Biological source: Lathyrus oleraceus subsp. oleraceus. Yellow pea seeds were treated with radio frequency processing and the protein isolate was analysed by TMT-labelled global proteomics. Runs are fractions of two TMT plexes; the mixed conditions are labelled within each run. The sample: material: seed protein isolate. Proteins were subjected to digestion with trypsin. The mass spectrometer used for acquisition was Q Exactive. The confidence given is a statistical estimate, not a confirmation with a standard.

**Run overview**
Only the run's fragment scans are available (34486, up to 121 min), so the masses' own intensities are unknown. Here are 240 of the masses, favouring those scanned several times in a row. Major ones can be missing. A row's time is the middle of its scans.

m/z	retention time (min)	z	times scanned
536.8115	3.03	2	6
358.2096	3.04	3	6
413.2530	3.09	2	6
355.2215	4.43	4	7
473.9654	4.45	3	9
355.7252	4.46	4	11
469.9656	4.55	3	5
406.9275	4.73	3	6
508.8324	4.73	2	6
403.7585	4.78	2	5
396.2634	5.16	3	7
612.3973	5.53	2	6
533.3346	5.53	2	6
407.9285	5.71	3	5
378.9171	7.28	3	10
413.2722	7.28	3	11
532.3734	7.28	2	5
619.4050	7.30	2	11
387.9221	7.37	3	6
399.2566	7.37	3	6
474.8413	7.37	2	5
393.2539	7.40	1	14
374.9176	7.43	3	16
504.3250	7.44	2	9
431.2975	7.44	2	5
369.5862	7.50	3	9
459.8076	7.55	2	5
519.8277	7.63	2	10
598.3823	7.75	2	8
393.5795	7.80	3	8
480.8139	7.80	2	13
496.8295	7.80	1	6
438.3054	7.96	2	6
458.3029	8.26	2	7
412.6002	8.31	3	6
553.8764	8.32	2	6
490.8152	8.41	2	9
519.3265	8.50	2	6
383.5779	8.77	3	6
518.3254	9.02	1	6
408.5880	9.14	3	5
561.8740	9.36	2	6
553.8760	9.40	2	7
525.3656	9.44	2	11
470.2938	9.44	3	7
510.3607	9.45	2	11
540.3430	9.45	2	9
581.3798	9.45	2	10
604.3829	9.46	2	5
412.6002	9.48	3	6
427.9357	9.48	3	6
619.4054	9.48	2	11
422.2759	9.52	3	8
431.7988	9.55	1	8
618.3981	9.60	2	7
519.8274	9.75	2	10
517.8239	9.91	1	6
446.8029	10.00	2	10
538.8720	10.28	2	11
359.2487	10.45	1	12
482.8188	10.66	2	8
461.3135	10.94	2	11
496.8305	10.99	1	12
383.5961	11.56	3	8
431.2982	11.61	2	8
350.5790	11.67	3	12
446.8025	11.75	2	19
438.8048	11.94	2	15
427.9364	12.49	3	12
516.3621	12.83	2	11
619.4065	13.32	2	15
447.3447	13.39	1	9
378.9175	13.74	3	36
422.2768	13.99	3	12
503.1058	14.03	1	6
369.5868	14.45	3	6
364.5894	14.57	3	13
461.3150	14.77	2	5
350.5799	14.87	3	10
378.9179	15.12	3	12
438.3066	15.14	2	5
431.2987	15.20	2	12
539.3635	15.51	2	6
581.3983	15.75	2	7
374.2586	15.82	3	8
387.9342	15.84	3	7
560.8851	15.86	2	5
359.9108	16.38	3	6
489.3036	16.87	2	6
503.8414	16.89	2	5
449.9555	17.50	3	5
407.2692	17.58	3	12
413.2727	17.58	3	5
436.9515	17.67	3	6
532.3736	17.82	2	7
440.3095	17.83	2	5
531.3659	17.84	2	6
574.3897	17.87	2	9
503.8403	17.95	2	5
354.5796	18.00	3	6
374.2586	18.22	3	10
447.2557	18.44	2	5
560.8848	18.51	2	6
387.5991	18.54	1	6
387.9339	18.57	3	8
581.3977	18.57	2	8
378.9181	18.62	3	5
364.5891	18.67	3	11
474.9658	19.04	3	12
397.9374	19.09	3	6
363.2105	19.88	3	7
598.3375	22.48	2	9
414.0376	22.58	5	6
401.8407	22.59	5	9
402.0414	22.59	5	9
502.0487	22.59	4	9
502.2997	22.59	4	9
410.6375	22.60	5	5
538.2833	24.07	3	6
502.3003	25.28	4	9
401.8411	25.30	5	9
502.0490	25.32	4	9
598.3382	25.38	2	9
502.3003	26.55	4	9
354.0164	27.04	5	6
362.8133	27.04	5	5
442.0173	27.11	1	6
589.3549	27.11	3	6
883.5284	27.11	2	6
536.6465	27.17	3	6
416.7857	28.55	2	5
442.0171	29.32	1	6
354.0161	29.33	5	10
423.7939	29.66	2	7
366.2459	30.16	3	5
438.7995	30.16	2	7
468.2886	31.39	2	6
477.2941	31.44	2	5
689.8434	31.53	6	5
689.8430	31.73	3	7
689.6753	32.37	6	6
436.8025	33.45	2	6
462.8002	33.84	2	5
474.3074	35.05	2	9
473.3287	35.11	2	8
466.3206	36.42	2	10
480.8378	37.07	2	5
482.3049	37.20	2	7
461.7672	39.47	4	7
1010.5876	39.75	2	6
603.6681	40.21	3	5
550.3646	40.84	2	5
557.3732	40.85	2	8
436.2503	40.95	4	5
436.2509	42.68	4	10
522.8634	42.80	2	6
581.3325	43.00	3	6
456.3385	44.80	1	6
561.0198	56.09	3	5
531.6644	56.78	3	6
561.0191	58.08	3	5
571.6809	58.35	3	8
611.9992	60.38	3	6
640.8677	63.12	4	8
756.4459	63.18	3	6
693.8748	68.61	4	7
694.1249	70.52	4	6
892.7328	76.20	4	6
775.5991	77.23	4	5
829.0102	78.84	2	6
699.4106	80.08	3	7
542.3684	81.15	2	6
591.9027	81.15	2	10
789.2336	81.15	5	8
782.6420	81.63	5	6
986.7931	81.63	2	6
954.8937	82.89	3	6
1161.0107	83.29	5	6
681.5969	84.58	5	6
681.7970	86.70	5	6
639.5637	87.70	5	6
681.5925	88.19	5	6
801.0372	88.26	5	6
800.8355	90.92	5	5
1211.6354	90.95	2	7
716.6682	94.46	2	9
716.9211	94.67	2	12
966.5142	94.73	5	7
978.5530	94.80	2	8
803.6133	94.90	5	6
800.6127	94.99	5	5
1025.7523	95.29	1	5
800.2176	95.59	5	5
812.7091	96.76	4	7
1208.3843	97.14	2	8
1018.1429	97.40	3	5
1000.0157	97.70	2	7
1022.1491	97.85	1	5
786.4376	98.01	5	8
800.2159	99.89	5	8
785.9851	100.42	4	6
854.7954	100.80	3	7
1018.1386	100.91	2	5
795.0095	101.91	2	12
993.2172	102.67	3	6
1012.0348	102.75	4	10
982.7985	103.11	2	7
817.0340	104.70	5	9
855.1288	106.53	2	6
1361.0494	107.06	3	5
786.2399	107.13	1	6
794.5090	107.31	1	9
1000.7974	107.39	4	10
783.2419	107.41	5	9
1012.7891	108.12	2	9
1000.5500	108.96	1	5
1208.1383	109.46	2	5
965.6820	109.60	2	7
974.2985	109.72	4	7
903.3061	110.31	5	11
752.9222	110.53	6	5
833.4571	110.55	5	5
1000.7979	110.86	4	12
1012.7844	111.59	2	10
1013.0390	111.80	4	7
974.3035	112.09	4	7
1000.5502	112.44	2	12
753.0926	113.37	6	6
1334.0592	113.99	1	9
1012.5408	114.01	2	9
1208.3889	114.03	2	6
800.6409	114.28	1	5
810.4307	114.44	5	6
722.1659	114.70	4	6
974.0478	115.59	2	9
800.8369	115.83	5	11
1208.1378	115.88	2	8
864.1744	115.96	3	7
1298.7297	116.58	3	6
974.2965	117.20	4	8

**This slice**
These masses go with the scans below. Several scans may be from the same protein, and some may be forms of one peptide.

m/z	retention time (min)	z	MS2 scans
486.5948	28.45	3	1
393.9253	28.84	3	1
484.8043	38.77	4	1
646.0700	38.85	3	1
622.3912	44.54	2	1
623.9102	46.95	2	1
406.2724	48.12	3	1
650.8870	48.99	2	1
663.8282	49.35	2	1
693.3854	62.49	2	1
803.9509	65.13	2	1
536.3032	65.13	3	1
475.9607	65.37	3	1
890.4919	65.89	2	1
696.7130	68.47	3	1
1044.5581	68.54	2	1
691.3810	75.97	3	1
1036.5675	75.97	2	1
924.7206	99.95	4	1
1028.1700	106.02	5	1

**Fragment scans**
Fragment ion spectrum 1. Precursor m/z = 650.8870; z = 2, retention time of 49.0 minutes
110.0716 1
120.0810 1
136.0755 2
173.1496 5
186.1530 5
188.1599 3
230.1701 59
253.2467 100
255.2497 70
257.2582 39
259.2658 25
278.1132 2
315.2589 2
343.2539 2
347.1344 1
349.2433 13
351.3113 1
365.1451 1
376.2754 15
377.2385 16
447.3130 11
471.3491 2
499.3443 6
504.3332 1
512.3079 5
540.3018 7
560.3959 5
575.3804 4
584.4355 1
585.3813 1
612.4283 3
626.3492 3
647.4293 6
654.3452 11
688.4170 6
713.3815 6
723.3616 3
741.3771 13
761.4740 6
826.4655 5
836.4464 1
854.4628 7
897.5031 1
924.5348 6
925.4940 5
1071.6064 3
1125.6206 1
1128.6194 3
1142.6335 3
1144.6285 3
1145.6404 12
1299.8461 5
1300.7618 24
Leading candidate: [TMT6plex]-FYNSLAK[TMT6plex] (prob. 99%)
Fragment matches:
* 120.0810 = imm F
* 136.0755 = imm Y
* 230.1701 = whole tag
* 347.1344 = int. YNS-18
* 349.2433 = a(1)
* 365.1451 = int. YNS
* 376.2754 = y(1)
* 377.2385 = b(1)
* 447.3130 = y(2)
* 512.3079 = a(2)
* 540.3018 = b(2)
* 560.3959 = y(3)
* 626.3492 = a(3)
* 647.4293 = y(4)
* 654.3452 = b(3)
* 713.3815 = a(4)
* 723.3616 = b(4)-18
* 741.3771 = b(4)
* 761.4740 = y(5)
* 826.4655 = a(5)
* 836.4464 = b(5)-18
* 854.4628 = b(5)
* 897.5031 = a(6)
* 924.5348 = y(6)
* 925.4940 = b(6)
* 1300.7618 = precursor

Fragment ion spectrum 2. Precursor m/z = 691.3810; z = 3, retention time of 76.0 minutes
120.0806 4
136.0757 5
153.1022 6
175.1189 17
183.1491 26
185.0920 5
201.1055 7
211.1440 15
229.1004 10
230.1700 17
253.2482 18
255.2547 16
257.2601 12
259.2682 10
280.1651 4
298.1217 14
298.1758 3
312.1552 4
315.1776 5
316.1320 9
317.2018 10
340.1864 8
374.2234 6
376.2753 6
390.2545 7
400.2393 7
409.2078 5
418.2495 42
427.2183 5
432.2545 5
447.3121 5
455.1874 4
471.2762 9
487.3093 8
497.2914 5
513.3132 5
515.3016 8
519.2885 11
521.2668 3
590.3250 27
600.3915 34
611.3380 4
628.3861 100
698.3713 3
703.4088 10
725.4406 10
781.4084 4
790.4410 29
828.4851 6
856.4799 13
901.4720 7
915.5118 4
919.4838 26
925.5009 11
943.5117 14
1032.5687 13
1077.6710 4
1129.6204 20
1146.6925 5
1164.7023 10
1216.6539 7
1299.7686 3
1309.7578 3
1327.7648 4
Leading candidate: [TMT6plex]-STPLPMSPLESLASSAVR (prob. 99%)
Fragment matches:
* 175.1189 = y(1)
* 183.1491 = int. PL-28
* 185.0920 = int. SP
* 201.1055 = int. PM-28
* 211.1440 = int. PL
* 229.1004 = int. PM
* 230.1700 = whole tag
* 280.1651 = int. SPL-18
* 298.1217 = int. PMS-18
* 298.1758 = int. SPL
* 316.1320 = int. PMS
* 317.2018 = b(1)
* 340.1864 = int. PLE
* 390.2545 = a(2)
* 400.2393 = b(2)-18
* 418.2495 = b(2)
* 427.2183 = int. SPLE
* 432.2545 = y(4)
* 487.3093 = a(3)
* 497.2914 = b(3)-18
* 515.3016 = b(3)
* 519.2885 = y(5)
* 590.3250 = y(6)
* 600.3915 = a(4)
* 611.3380 = int. PLESLA
* 628.3861 = b(4)
* 703.4088 = y(7)
* 725.4406 = b(5)
* 790.4410 = y(8)
* 828.4851 = a(6)
* 856.4799 = b(6)
* 901.4720 = y(9)-18
* 915.5118 = a(7)
* 919.4838 = y(9)
* 925.5009 = b(7)-18
* 943.5117 = b(7)
* 1032.5687 = y(10)
* 1129.6204 = y(11)
* 1216.6539 = y(12)

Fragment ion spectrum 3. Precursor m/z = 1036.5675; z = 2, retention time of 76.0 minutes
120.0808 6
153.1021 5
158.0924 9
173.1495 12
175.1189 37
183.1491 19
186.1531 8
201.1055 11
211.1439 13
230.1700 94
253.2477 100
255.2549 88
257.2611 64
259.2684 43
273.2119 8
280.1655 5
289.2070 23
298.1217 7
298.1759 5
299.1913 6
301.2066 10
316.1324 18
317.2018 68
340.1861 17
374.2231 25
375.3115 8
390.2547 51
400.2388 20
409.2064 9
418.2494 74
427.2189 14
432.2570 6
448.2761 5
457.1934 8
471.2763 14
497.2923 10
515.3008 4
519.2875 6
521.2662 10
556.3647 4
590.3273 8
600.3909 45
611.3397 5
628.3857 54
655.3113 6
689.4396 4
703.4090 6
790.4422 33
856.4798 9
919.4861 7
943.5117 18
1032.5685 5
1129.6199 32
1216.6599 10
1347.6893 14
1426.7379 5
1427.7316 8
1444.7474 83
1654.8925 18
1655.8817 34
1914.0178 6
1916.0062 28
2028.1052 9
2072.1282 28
Same neutral mass as scan 2, in a different charge state and at about the same time. Shared peaks include scan 2's y(5), y(6), y(7), y(8), y(9), y(10), y(11) and y(12).
Leading candidate: [TMT6plex]-STPLPMSPLESLASSAVR (prob. 99%)
Fragment matches:
* 158.0924 = y(1)-17
* 175.1189 = y(1)
* 183.1491 = int. PL-28
* 211.1439 = int. PL
* 230.1700 = whole tag
* 280.1655 = int. SPL-18
* 289.2070 = a(1)
* 298.1217 = int. PMS-18
* 298.1759 = int. SPL
* 316.1324 = int. PMS
* 317.2018 = b(1)
* 340.1861 = int. PLE
* 390.2547 = a(2)
* 400.2388 = b(2)-18
* 418.2494 = b(2)
* 427.2189 = int. SPLE
* 432.2570 = y(4)
* 497.2923 = b(3)-18
* 515.3008 = b(3)
* 519.2875 = y(5)
* 590.3273 = y(6)
* 600.3909 = a(4)
* 611.3397 = int. PLESLA
* 628.3857 = b(4)
* 655.3113 = int. PMSPLE
* 703.4090 = y(7)
* 790.4422 = y(8)
* 856.4798 = b(6)
* 919.4861 = y(9)
* 943.5117 = b(7)
* 1032.5685 = y(10)
* 1129.6199 = y(11)
* 1216.6599 = y(12)
* 1347.6893 = y(13)
* 1426.7379 = y(14)-18
* 1427.7316 = y(14)-17
* 1444.7474 = y(14)
* 1654.8925 = y(16)
* 1655.8817 = y(16) isotope
* 2072.1282 = precursor

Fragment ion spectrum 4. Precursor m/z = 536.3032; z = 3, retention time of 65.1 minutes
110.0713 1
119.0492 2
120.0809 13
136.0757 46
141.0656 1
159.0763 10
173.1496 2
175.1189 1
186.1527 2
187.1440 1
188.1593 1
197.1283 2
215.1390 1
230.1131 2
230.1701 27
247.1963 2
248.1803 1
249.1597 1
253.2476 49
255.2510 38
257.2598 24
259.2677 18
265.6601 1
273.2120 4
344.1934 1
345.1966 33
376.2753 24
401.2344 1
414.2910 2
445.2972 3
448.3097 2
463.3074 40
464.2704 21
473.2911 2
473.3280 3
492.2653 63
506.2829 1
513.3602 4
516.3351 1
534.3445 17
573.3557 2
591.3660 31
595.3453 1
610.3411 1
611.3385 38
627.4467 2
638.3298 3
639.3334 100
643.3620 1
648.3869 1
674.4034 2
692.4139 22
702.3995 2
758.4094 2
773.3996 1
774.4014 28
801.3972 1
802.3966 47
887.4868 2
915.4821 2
Leading candidate: [TMT6plex]-DFFYITGASK[TMT6plex] (prob. 99%)
Fragment matches:
* 120.0809 = imm F
* 136.0757 = imm Y
* 141.0656 = int. TG-18
* 159.0763 = int. TG
* 187.1440 = int. IT-28
* 197.1283 = int. IT-18
* 215.1390 = int. IT
* 230.1131 = int. TGA
* 230.1701 = whole tag
* 345.1966 = b(1)
* 376.2753 = y(1)
* 445.2972 = y(2)-18
* 463.3074 = y(2)
* 464.2704 = a(2)
* 492.2653 = b(2)
* 516.3351 = y(3)-18
* 534.3445 = y(3)
* 573.3557 = y(4)-18
* 591.3660 = y(4)
* 611.3385 = a(3)
* 639.3334 = b(3)
* 674.4034 = y(5)-18
* 692.4139 = y(5)
* 774.4014 = a(4)
* 802.3966 = b(4)
* 887.4868 = a(5)
* 915.4821 = b(5)

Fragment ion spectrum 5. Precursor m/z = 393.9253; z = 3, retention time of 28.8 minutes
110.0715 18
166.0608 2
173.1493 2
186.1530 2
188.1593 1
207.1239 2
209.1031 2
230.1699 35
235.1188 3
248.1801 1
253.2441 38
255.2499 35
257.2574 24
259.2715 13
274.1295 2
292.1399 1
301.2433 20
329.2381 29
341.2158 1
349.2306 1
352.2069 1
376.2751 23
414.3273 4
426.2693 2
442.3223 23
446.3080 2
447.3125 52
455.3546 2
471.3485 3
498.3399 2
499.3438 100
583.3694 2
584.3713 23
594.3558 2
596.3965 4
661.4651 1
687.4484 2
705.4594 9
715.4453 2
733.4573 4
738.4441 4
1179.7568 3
Leading candidate: [TMT6plex]-VLGPHAK[TMT6plex] (prob. 99%)
Fragment matches:
* 110.0715 = imm H
* 207.1239 = int. PH-28
* 209.1031 = int. HA
* 230.1699 = whole tag
* 235.1188 = int. PH
* 292.1399 = int. GPH
* 301.2433 = a(1)
* 329.2381 = b(1)
* 341.2158 = y(4)^2+
* 376.2751 = y(1)
* 414.3273 = a(2)
* 426.2693 = y(6)^2+
* 442.3223 = b(2)
* 447.3125 = y(2)
* 471.3485 = a(3)
* 499.3438 = b(3)
* 584.3713 = y(3)
* 596.3965 = b(4)
* 705.4594 = a(5)
* 715.4453 = b(5)-18
* 733.4573 = b(5)
* 738.4441 = y(5)
* 1179.7568 = precursor

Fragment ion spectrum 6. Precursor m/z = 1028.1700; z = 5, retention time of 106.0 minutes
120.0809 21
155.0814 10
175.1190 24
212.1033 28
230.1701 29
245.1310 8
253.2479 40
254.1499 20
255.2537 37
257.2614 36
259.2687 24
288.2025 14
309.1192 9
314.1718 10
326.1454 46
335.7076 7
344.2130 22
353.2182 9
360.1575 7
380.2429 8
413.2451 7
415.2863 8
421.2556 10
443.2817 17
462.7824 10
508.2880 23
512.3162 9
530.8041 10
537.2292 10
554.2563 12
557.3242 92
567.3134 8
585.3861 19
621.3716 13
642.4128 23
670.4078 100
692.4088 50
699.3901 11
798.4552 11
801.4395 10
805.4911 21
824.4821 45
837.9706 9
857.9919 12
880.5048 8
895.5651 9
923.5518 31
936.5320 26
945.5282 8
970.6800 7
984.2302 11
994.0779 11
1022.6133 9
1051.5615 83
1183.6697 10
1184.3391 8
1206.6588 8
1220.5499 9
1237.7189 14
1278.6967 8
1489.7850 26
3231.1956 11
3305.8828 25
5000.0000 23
Leading candidate: [TMT6plex]-NVNLPGVVVDLPTLTDK[TMT6plex]DK[TMT6plex]EDILEWGVPNNIDMIALSFVR (prob. 99%)
Fragment matches:
* 120.0809 = imm F
* 155.0814 = int. PG
* 175.1190 = y(1)
* 212.1033 = int. PN
* 230.1701 = whole tag
* 245.1310 = int. MI
* 254.1499 = int. PGV
* 314.1718 = int. VVD
* 326.1454 = int. PNN
* 344.2130 = b(1)
* 353.2182 = int. PGVV
* 360.1575 = int. IDM
* 415.2863 = a(2)
* 421.2556 = y(3)
* 443.2817 = b(2)
* 508.2880 = y(4)
* 554.2563 = int. PNNID
* 557.3242 = b(3)
* 567.3134 = int. PGVVVD
* 621.3716 = y(5)
* 642.4128 = a(4)
* 670.4078 = b(4)
* 692.4088 = y(6)
* 805.4911 = y(7)
* 824.4821 = b(6)
* 923.5518 = b(7)
* 936.5320 = y(8)
* 984.2302 = b(21)^3+
* 1022.6133 = b(8)
* 1051.5615 = y(9)
* 1183.6697 = b(26)^3+
* 1278.6967 = y(11)
* 1489.7850 = y(13)
* 3305.8828 = b(24)

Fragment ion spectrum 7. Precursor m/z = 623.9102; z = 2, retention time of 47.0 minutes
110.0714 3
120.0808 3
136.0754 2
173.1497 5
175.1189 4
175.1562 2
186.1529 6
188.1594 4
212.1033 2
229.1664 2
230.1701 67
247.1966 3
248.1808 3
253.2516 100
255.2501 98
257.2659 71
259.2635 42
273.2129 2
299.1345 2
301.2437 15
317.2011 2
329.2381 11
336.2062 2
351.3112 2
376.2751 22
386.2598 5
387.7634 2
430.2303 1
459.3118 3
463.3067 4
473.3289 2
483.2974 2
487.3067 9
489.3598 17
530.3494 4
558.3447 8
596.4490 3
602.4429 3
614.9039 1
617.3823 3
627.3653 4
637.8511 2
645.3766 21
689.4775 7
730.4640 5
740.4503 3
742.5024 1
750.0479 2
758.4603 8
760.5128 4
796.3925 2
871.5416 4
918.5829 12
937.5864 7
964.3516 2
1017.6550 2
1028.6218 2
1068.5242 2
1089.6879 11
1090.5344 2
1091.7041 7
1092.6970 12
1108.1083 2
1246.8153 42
Leading candidate: [TMT6plex]-VGTASIIK[TMT6plex] (prob. 99%)
Fragment matches:
* 230.1701 = whole tag
* 301.2437 = a(1)
* 329.2381 = b(1)
* 376.2751 = y(1)
* 386.2598 = b(2)
* 459.3118 = a(3)
* 487.3067 = b(3)
* 489.3598 = y(2)
* 530.3494 = a(4)
* 558.3447 = b(4)
* 602.4429 = y(3)
* 614.9039 = precursor-18^2+
* 617.3823 = a(5)
* 627.3653 = b(5)-18
* 645.3766 = b(5)
* 689.4775 = y(4)
* 730.4640 = a(6)
* 740.4503 = b(6)-18
* 742.5024 = y(5)-18
* 758.4603 = b(6)
* 760.5128 = y(5)
* 871.5416 = b(7)
* 918.5829 = y(7)
* 1246.8153 = precursor

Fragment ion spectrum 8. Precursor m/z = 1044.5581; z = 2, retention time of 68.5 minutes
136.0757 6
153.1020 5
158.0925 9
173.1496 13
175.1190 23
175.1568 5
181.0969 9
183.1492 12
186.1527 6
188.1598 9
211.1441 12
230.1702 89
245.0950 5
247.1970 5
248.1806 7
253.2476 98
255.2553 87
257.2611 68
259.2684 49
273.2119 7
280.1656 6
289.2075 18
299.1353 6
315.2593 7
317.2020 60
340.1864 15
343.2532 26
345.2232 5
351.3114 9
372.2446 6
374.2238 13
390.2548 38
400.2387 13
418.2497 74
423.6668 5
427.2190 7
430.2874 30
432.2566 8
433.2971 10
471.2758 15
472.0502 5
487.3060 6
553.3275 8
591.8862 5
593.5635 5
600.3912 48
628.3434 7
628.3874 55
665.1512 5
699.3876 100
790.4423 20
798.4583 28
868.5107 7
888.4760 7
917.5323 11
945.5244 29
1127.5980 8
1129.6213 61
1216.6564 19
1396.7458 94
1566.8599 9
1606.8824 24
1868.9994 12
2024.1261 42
Compared with scan 2, the neutral mass is about 15.98 Da heavier. The peaks in common include scan 2's b(1), b(2), b(4), y(1), y(4), y(8), y(11) and y(12).
Leading candidate: [TMT6plex]-STPLPM[Oxidation]SPLESLASSAVR (prob. 90%)
Fragment matches:
* 158.0925 = y(1)-17
* 175.1190 = y(1)
* 230.1702 = whole tag
* 289.2075 = a(1)
* 317.2020 = b(1)
* 340.1864 = int. PLE
* 345.2232 = y(3)
* 390.2548 = a(2)
* 400.2387 = b(2)-18
* 418.2497 = b(2)
* 427.2190 = int. SPLE
* 432.2566 = y(4)
* 487.3060 = a(3)
* 600.3912 = a(4)
* 628.3874 = b(4)
* 790.4423 = y(8)
* 1129.6213 = y(11)
* 1216.6564 = y(12)
* 1396.7458 = y(14)-64
* 1606.8824 = y(16)-64

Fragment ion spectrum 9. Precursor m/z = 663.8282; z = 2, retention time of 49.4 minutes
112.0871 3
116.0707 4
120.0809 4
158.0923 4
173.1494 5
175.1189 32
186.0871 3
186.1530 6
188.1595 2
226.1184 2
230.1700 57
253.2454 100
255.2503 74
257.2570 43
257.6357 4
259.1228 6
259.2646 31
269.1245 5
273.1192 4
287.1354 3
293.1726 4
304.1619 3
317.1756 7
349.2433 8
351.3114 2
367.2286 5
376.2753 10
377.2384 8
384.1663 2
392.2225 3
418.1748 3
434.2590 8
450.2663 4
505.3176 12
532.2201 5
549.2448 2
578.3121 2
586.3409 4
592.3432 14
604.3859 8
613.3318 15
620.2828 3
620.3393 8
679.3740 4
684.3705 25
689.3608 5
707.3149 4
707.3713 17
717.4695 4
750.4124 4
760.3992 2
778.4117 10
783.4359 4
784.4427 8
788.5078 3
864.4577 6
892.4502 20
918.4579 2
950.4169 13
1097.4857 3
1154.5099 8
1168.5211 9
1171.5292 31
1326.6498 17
Leading candidate: [TMT6plex]-FGWSANMER (prob. 99%)
Fragment matches:
* 112.0871 = imm R-17
* 120.0809 = imm F
* 158.0923 = y(1)-17
* 175.1189 = y(1)
* 230.1700 = whole tag
* 273.1192 = int. SAN
* 287.1354 = y(2)-17
* 304.1619 = y(2)
* 349.2433 = a(1)
* 377.2384 = b(1)
* 418.1748 = y(3)-17
* 434.2590 = b(2)
* 532.2201 = y(4)-17
* 549.2448 = y(4)
* 592.3432 = a(3)
* 620.2828 = y(5)
* 620.3393 = b(3)
* 679.3740 = a(4)
* 689.3608 = b(4)-18
* 707.3149 = y(6)
* 707.3713 = b(4)
* 750.4124 = a(5)
* 760.3992 = b(5)-18
* 778.4117 = b(5)
* 864.4577 = a(6)
* 892.4502 = b(6)
* 950.4169 = y(8)
* 1326.6498 = precursor

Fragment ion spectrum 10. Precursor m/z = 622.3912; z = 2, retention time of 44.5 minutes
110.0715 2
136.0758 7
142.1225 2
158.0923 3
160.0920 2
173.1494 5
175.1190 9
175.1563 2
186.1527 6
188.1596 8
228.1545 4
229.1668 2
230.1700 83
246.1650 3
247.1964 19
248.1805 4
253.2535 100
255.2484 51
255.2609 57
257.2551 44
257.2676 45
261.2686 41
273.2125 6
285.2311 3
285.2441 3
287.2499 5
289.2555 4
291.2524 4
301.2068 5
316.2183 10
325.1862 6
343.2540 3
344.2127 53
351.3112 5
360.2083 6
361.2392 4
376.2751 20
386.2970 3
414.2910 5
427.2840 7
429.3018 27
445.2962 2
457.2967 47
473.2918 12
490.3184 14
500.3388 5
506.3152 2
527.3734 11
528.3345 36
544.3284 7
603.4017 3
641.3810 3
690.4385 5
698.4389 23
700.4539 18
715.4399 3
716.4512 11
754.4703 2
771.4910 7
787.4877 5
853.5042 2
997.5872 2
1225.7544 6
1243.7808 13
Leading candidate: [TMT6plex]-NLAP[Oxidation]LNK[TMT6plex] (prob. 75%)
Fragment matches:
* 230.1700 = whole tag
* 316.2183 = a(1)
* 344.2127 = b(1)
* 376.2751 = y(1)
* 429.3018 = a(2)
* 457.2967 = b(2)
* 473.2918 = y(2)-17
* 490.3184 = y(2)
* 500.3388 = a(3)
* 528.3345 = b(3)
* 603.4017 = y(3)
* 641.3810 = b(4)
* 698.4389 = y(4)-18
* 716.4512 = y(4)
* 754.4703 = b(5)
* 787.4877 = y(5)
* 1243.7808 = precursor

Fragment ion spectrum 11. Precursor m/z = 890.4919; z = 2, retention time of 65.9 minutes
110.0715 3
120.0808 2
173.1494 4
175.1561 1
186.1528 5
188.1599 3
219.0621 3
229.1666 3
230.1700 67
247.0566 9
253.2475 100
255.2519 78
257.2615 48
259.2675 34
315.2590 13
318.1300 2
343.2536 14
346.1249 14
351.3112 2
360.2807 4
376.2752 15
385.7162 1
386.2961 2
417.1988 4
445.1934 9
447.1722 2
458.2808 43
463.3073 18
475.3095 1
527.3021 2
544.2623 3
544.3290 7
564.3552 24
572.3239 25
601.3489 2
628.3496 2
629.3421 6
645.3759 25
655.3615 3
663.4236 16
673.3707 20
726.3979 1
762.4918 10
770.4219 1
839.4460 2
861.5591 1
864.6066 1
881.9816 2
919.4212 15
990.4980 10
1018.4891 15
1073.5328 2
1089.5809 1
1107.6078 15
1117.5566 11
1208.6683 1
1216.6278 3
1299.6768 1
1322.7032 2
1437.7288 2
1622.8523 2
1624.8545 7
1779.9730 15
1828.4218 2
Leading candidate: [+229.1629]-LDNTPC[+45.9877]VVVTSK[+229.1629] (prob. 90%)
Fragment matches:
* 230.1700 = whole tag
* 315.2590 = a(1)
* 343.2536 = b(1)
* 346.1249 = int. PC[+45.9877]V
* 376.2752 = y(1)
* 445.1934 = int. PC[+45.9877]VV
* 447.1722 = int. TPC[+45.9877]V
* 458.2808 = b(2)
* 463.3073 = y(2)
* 544.2623 = int. PC[+45.9877]VVV
* 544.3290 = a(3)
* 564.3552 = y(3)
* 572.3239 = b(3)
* 645.3759 = a(4)
* 655.3615 = b(4)-18
* 663.4236 = y(4)
* 673.3707 = b(4)
* 762.4918 = y(5)
* 770.4219 = b(5)
* 861.5591 = y(6)
* 881.9816 = precursor-17^2+
* 919.4212 = b(6)
* 990.4980 = a(7)
* 1018.4891 = b(7)
* 1107.6078 = y(8)
* 1117.5566 = b(8)
* 1216.6278 = b(9)
* 1322.7032 = y(10)
* 1437.7288 = y(11)
* 1779.9730 = precursor

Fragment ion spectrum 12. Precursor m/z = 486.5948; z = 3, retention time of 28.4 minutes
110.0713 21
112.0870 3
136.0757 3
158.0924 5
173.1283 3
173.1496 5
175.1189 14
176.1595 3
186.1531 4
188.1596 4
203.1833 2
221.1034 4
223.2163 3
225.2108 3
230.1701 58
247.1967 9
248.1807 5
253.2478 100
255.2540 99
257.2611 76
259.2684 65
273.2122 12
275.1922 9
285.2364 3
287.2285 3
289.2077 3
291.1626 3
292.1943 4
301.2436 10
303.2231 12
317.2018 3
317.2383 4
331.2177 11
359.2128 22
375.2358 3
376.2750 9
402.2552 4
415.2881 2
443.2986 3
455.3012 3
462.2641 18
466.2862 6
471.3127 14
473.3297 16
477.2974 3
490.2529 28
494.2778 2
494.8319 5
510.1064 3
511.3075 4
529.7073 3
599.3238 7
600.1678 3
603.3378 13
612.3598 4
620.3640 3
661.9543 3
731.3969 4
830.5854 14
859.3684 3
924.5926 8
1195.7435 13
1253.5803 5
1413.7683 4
Leading candidate: [TMT6plex]-EMLQQHSSLR (prob. 99%)
Fragment matches:
* 110.0713 = imm H
* 112.0870 = imm R-17
* 158.0924 = y(1)-17
* 175.1189 = y(1)
* 230.1701 = whole tag
* 291.1626 = y(5)-18^2+
* 331.2177 = a(1)
* 359.2128 = b(1)
* 375.2358 = y(3)
* 462.2641 = y(4)
* 490.2529 = b(2)
* 599.3238 = y(5)
* 603.3378 = b(3)
* 731.3969 = b(4)

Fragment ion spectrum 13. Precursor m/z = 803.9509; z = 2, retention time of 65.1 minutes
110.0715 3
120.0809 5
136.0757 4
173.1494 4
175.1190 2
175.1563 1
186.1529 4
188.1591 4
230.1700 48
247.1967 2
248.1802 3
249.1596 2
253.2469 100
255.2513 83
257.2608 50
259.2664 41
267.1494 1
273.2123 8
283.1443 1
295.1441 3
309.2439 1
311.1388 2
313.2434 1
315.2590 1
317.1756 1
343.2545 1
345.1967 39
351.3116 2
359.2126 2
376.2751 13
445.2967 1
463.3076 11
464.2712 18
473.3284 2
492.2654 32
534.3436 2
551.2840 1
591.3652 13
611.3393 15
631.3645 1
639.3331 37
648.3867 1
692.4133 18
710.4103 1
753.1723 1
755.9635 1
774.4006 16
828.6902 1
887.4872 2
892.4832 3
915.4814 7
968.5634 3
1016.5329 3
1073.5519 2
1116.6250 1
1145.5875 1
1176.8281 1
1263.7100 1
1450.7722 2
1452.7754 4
The same neutral mass as scan 4, at another charge and at about the same time. Shared peaks include that scan's b(2), b(3), b(5), y(1), y(2), y(3), y(4) and y(5).
Leading candidate: [TMT6plex]-DFFYITGASK[TMT6plex] (prob. 99%)
Fragment matches:
* 120.0809 = imm F
* 136.0757 = imm Y
* 230.1700 = whole tag
* 345.1967 = b(1)
* 376.2751 = y(1)
* 445.2967 = y(2)-18
* 463.3076 = y(2)
* 464.2712 = a(2)
* 492.2654 = b(2)
* 534.3436 = y(3)
* 591.3652 = y(4)
* 611.3393 = a(3)
* 639.3331 = b(3)
* 692.4133 = y(5)
* 887.4872 = a(5)
* 915.4814 = b(5)
* 968.5634 = y(7)
* 1016.5329 = b(6)
* 1073.5519 = b(7)

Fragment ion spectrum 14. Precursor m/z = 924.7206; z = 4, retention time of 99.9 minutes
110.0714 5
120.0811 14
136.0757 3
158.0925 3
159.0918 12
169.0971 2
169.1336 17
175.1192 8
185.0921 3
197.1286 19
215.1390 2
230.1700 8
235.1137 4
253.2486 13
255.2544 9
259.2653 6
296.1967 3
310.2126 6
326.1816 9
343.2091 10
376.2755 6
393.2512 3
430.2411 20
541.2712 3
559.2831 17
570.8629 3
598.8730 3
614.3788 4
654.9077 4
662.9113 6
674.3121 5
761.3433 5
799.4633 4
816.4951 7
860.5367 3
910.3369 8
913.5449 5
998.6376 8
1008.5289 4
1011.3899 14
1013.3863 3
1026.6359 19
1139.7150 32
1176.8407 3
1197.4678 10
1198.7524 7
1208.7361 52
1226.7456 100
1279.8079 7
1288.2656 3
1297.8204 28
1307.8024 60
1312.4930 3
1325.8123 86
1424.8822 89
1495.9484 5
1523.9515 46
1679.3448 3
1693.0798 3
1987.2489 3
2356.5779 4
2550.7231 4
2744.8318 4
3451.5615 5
Leading candidate: [+229.1629]-YRPAVPILSVVVPVLTTDSFDWTC[+45.9877]SDESPAR (prob. 90%)
Fragment matches:
* 120.0811 = imm F
* 136.0757 = imm Y
* 158.0925 = y(1)-17
* 159.0918 = imm W
* 169.0971 = int. PA
* 169.1336 = int. VP-28
* 175.1192 = y(1)
* 185.0921 = int. SP
* 197.1286 = int. VP
* 215.1390 = int. LT
* 230.1700 = whole tag
* 296.1967 = int. VVP
* 310.2126 = int. VPI
* 326.1816 = y(3)-17
* 343.2091 = y(3)
* 430.2411 = y(4)
* 541.2712 = y(5)-18
* 559.2831 = y(5)
* 674.3121 = y(6)
* 761.3433 = y(7)
* 799.4633 = b(5)-17
* 816.4951 = b(5)
* 860.5367 = b(14)^2+
* 910.3369 = y(8)
* 913.5449 = b(6)
* 998.6376 = a(7)
* 1011.3899 = y(9)
* 1026.6359 = b(7)
* 1139.7150 = b(8)
* 1197.4678 = y(10)
* 1198.7524 = a(9)
* 1208.7361 = b(9)-18
* 1226.7456 = b(9)
* 1297.8204 = a(10)
* 1307.8024 = b(10)-18
* 1312.4930 = y(11)
* 1325.8123 = b(10)
* 1424.8822 = b(11)
* 1495.9484 = a(12)
* 1523.9515 = b(12)

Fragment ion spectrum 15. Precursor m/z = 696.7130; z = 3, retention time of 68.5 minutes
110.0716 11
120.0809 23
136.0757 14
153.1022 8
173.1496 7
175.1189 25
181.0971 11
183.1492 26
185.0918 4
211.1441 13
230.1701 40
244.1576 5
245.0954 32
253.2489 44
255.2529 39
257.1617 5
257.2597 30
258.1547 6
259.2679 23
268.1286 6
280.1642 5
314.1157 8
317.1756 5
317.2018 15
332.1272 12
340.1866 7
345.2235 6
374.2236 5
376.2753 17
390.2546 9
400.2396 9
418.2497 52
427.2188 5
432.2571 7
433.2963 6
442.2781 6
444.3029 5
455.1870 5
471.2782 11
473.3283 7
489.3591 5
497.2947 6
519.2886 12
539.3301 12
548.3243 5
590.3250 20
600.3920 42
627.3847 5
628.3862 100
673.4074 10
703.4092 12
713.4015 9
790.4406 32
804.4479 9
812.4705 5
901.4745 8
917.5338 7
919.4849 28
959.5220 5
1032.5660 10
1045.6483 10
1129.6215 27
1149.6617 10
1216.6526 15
The same neutral mass as scan 8, in a different charge state and at about the same time. Shared peaks include that scan's b(2), b(4), y(1), y(3), y(4), y(8), y(11) and y(12).
Leading candidate: [TMT6plex]-STPLPM[Oxidation]SPLESLASSAVR (prob. 99%)
Fragment matches:
* 175.1189 = y(1)
* 183.1492 = int. PL-28
* 185.0918 = int. SP
* 211.1441 = int. PL
* 230.1701 = whole tag
* 245.0954 = int. PM[Oxidation]
* 257.1617 = y(2)-17
* 314.1157 = int. PM[Oxidation]S-18
* 317.2018 = b(1)
* 332.1272 = int. PM[Oxidation]S
* 340.1866 = int. PLE
* 345.2235 = y(3)
* 390.2546 = a(2)
* 400.2396 = b(2)-18
* 418.2497 = b(2)
* 427.2188 = int. SPLE
* 432.2571 = y(4)
* 497.2947 = b(3)-18
* 519.2886 = y(5)
* 590.3250 = y(6)
* 600.3920 = a(4)
* 628.3862 = b(4)
* 703.4092 = y(7)
* 790.4406 = y(8)
* 901.4745 = y(9)-18
* 919.4849 = y(9)
* 1032.5660 = y(10)
* 1129.6215 = y(11)
* 1216.6526 = y(12)

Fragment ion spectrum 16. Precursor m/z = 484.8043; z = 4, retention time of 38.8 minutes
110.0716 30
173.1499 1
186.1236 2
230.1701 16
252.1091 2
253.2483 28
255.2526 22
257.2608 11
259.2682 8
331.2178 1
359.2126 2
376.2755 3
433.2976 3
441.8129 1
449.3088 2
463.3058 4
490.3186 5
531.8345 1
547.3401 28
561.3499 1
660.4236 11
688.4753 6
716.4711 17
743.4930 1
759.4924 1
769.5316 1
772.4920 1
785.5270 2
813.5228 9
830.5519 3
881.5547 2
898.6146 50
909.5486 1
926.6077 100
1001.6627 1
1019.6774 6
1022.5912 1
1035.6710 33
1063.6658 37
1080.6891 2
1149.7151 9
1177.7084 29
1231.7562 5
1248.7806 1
Leading candidate: [TMT6plex]-EK[TMT6plex]PLHNVLGGGK[TMT6plex] (prob. 99%)
Fragment matches:
* 110.0716 = imm H
* 230.1701 = whole tag
* 252.1091 = int. HN
* 331.2178 = a(1)
* 359.2126 = b(1)
* 376.2755 = y(1)
* 433.2976 = y(2)
* 490.3186 = y(3)
* 547.3401 = y(4)
* 660.4236 = y(5)
* 688.4753 = a(2)
* 716.4711 = b(2)
* 759.4924 = y(6)
* 785.5270 = a(3)
* 813.5228 = b(3)
* 898.6146 = a(4)
* 926.6077 = b(4)
* 1035.6710 = a(5)
* 1063.6658 = b(5)
* 1149.7151 = a(6)
* 1177.7084 = b(6)

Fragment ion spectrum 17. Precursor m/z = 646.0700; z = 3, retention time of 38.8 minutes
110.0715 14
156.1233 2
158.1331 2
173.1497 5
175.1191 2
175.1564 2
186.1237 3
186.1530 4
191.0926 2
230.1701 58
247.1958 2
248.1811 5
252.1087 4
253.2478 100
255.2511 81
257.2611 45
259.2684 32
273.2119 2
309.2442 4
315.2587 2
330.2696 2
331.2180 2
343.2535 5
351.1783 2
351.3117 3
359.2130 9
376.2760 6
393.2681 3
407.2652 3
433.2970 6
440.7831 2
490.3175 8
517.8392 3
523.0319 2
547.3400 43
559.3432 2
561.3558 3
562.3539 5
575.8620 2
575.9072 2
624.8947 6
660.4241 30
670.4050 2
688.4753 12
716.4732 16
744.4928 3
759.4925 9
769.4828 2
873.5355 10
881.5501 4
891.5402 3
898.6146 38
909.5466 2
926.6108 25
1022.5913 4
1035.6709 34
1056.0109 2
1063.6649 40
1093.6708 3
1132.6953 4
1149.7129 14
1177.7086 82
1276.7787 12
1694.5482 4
The same neutral mass as scan 16, in a different charge state and at about the same time. Shared peaks include that scan's b(5), b(6), y(1), y(2), y(3), y(4), y(5) and y(6).
Leading candidate: [TMT6plex]-EK[TMT6plex]PLHNVLGGGK[TMT6plex] (prob. 99%)
Fragment matches:
* 110.0715 = imm H
* 230.1701 = whole tag
* 331.2180 = a(1)
* 351.1783 = int. HNV
* 359.2130 = b(1)
* 376.2760 = y(1)
* 407.2652 = b(3)^2+
* 433.2970 = y(2)
* 490.3175 = y(3)
* 547.3400 = y(4)
* 660.4241 = y(5)
* 688.4753 = a(2)
* 716.4732 = b(2)
* 759.4925 = y(6)
* 873.5355 = y(7)
* 898.6146 = a(4)
* 926.6108 = b(4)
* 1035.6709 = a(5)
* 1063.6649 = b(5)
* 1149.7129 = a(6)
* 1177.7086 = b(6)
* 1276.7787 = b(7)

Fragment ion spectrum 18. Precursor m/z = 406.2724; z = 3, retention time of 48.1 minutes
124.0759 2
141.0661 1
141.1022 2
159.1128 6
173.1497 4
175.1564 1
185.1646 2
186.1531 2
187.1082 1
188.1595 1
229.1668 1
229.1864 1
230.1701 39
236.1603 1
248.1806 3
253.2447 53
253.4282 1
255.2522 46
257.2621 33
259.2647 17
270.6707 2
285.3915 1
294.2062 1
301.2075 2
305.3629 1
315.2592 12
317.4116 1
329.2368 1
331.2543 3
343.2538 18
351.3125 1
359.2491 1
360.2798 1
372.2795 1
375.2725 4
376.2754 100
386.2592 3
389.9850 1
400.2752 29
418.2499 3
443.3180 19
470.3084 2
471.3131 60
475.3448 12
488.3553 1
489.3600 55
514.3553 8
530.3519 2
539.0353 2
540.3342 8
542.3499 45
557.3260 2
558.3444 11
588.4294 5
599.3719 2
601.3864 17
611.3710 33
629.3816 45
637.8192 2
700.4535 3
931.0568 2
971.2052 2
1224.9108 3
Leading candidate: [TMT6plex]-IGAASVIK[TMT6plex] (prob. 98%)
Fragment matches:
* 159.1128 = int. SV-28
* 187.1082 = int. SV
* 230.1701 = whole tag
* 315.2592 = a(1)
* 343.2538 = b(1)
* 359.2491 = y(1)-17
* 372.2795 = a(2)
* 376.2754 = y(1)
* 400.2752 = b(2)
* 443.3180 = a(3)
* 471.3131 = b(3)
* 489.3600 = y(2)
* 514.3553 = a(4)
* 542.3499 = b(4)
* 588.4294 = y(3)
* 601.3864 = a(5)
* 611.3710 = b(5)-18
* 629.3816 = b(5)

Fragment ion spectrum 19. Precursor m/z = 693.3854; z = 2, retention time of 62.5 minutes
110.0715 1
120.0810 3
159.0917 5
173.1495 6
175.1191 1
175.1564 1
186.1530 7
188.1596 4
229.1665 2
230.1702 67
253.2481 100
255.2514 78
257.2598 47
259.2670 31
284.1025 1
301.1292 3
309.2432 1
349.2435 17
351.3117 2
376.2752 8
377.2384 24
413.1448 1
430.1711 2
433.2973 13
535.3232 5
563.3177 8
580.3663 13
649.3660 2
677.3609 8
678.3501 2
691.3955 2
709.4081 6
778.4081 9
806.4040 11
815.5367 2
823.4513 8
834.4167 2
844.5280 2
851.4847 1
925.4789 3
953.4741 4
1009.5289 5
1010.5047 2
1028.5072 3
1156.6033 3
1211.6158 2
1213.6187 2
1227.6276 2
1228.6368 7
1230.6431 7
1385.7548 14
Leading candidate: [TMT6plex]-FWNEFGK[TMT6plex] (prob. 99%)
Fragment matches:
* 120.0810 = imm F
* 159.0917 = imm W
* 230.1702 = whole tag
* 349.2435 = a(1)
* 376.2752 = y(1)
* 377.2384 = b(1)
* 430.1711 = int. WNE
* 433.2973 = y(2)
* 535.3232 = a(2)
* 563.3177 = b(2)
* 580.3663 = y(3)
* 649.3660 = a(3)
* 677.3609 = b(3)
* 691.3955 = y(4)-18
* 709.4081 = y(4)
* 778.4081 = a(4)
* 806.4040 = b(4)
* 823.4513 = y(5)
* 925.4789 = a(5)
* 953.4741 = b(5)
* 1009.5289 = y(6)
* 1385.7548 = precursor

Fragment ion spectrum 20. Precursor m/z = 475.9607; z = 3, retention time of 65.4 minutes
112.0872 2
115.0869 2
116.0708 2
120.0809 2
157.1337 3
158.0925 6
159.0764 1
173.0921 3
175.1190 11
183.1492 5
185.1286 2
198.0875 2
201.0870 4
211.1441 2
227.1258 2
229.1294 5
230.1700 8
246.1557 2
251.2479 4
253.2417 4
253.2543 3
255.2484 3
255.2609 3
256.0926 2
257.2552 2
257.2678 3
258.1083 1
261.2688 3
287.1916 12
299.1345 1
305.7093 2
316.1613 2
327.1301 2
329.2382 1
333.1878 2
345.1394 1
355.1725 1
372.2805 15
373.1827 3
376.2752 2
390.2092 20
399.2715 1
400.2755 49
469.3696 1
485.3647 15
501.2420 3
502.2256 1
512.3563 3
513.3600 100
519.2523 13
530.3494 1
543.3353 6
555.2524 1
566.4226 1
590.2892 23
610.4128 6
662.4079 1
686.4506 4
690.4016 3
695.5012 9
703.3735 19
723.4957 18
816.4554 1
Leading candidate: [TMT6plex]-GLIPILAEGSAR (prob. 99%)
Fragment matches:
* 112.0872 = imm R-17
* 157.1337 = int. LA-28
* 158.0925 = y(1)-17
* 159.0764 = int. SA
* 173.0921 = int. AE-28
* 175.1190 = y(1)
* 183.1492 = int. IP-28
* 185.1286 = int. LA
* 201.0870 = int. AE
* 211.1441 = int. IP
* 229.1294 = y(2)-17
* 230.1700 = whole tag
* 246.1557 = y(2)
* 258.1083 = int. AEG
* 287.1916 = b(1)
* 316.1613 = y(3)-17
* 333.1878 = y(3)
* 345.1394 = int. AEGS
* 372.2805 = a(2)
* 373.1827 = y(4)-17
* 390.2092 = y(4)
* 400.2755 = b(2)
* 485.3647 = a(3)
* 501.2420 = y(5)-18
* 502.2256 = y(5)-17
* 513.3600 = b(3)
* 519.2523 = y(5)
* 590.2892 = y(6)
* 610.4128 = b(4)
* 695.5012 = a(5)
* 703.3735 = y(7)
* 723.4957 = b(5)
* 816.4554 = y(8)

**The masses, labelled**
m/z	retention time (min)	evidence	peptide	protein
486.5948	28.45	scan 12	[TMT6plex]-EMLQQHSSLR	Endoplasmin homolog (A0A9D4VYL1)
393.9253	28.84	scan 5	[TMT6plex]-VLGPHAK[TMT6plex]	Pyruvate kinase (A0A9D4YNY4)
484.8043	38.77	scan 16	[TMT6plex]-EK[TMT6plex]PLHNVLGGGK[TMT6plex]	Reticulon-like protein (A0A9D4VHQ6)
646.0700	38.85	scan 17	[TMT6plex]-EK[TMT6plex]PLHNVLGGGK[TMT6plex]	Reticulon-like protein (A0A9D4VHQ6)
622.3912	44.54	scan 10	[TMT6plex]-NLAP[Oxidation]LNK[TMT6plex] (uncertain)	Uncharacterized GPI-anchored protein At5g19230-like domain-containing protein (A0A9D4XPV0), if the peptide is right
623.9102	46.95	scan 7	[TMT6plex]-VGTASIIK[TMT6plex]	a variant or close relative of Pyruvate kinase (A0A9D4YNY4)
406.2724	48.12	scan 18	[TMT6plex]-IGAASVIK[TMT6plex]	Pyruvate kinase (A0A9D4YNY4)
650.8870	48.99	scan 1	[TMT6plex]-FYNSLAK[TMT6plex]	Endoplasmin homolog (A0A9D4VYL1)
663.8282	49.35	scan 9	[TMT6plex]-FGWSANMER	Endoplasmin homolog (A0A9D4VYL1)
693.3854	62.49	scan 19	[TMT6plex]-FWNEFGK[TMT6plex]	Endoplasmin homolog (A0A9D4VYL1)
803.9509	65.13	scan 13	[TMT6plex]-DFFYITGASK[TMT6plex]	Endoplasmin homolog (A0A9D4VYL1)
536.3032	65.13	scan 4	[TMT6plex]-DFFYITGASK[TMT6plex]	Endoplasmin homolog (A0A9D4VYL1)
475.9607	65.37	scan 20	[TMT6plex]-GLIPILAEGSAR	Pyruvate kinase (A0A9D4YNY4)
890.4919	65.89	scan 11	[+229.1629]-LDNTPC[+45.9877]VVVTSK[+229.1629]	Endoplasmin homolog (A0A9D4VYL1)
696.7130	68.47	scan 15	[TMT6plex]-STPLPM[Oxidation]SPLESLASSAVR	Pyruvate kinase (A0A9D4YNY4)
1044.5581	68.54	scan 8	[TMT6plex]-STPLPM[Oxidation]SPLESLASSAVR	Pyruvate kinase (A0A9D4YNY4)
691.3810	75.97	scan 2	[TMT6plex]-STPLPMSPLESLASSAVR	Pyruvate kinase (A0A9D4YNY4)
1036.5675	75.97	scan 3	[TMT6plex]-STPLPMSPLESLASSAVR	Pyruvate kinase (A0A9D4YNY4)
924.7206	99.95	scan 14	[+229.1629]-YRPAVPILSVVVPVLTTDSFDWTC[+45.9877]SDESPAR	Pyruvate kinase (A0A9D4YNY4)
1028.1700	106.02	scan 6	[TMT6plex]-NVNLPGVVVDLPTLTDK[TMT6plex]DK[TMT6plex]EDILEWGVPNNIDMIALSFVR	Pyruvate kinase (A0A9D4YNY4)

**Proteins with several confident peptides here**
- Scans 1, 4, 9, 11, 12, 13 and 19: 6 peptides of Endoplasmin homolog (KIW84_060072, A0A9D4VYL1). These scans cover residues 366-372, 459-468, 516-522, 569-578 and 668-688 of its 817 residues.
- Scans 2, 3, 5, 6, 7, 8, 14, 15, 18 and 20: 7 peptides of Pyruvate kinase (KIW84_011328, A0A9D4YNY4) or of its close relatives.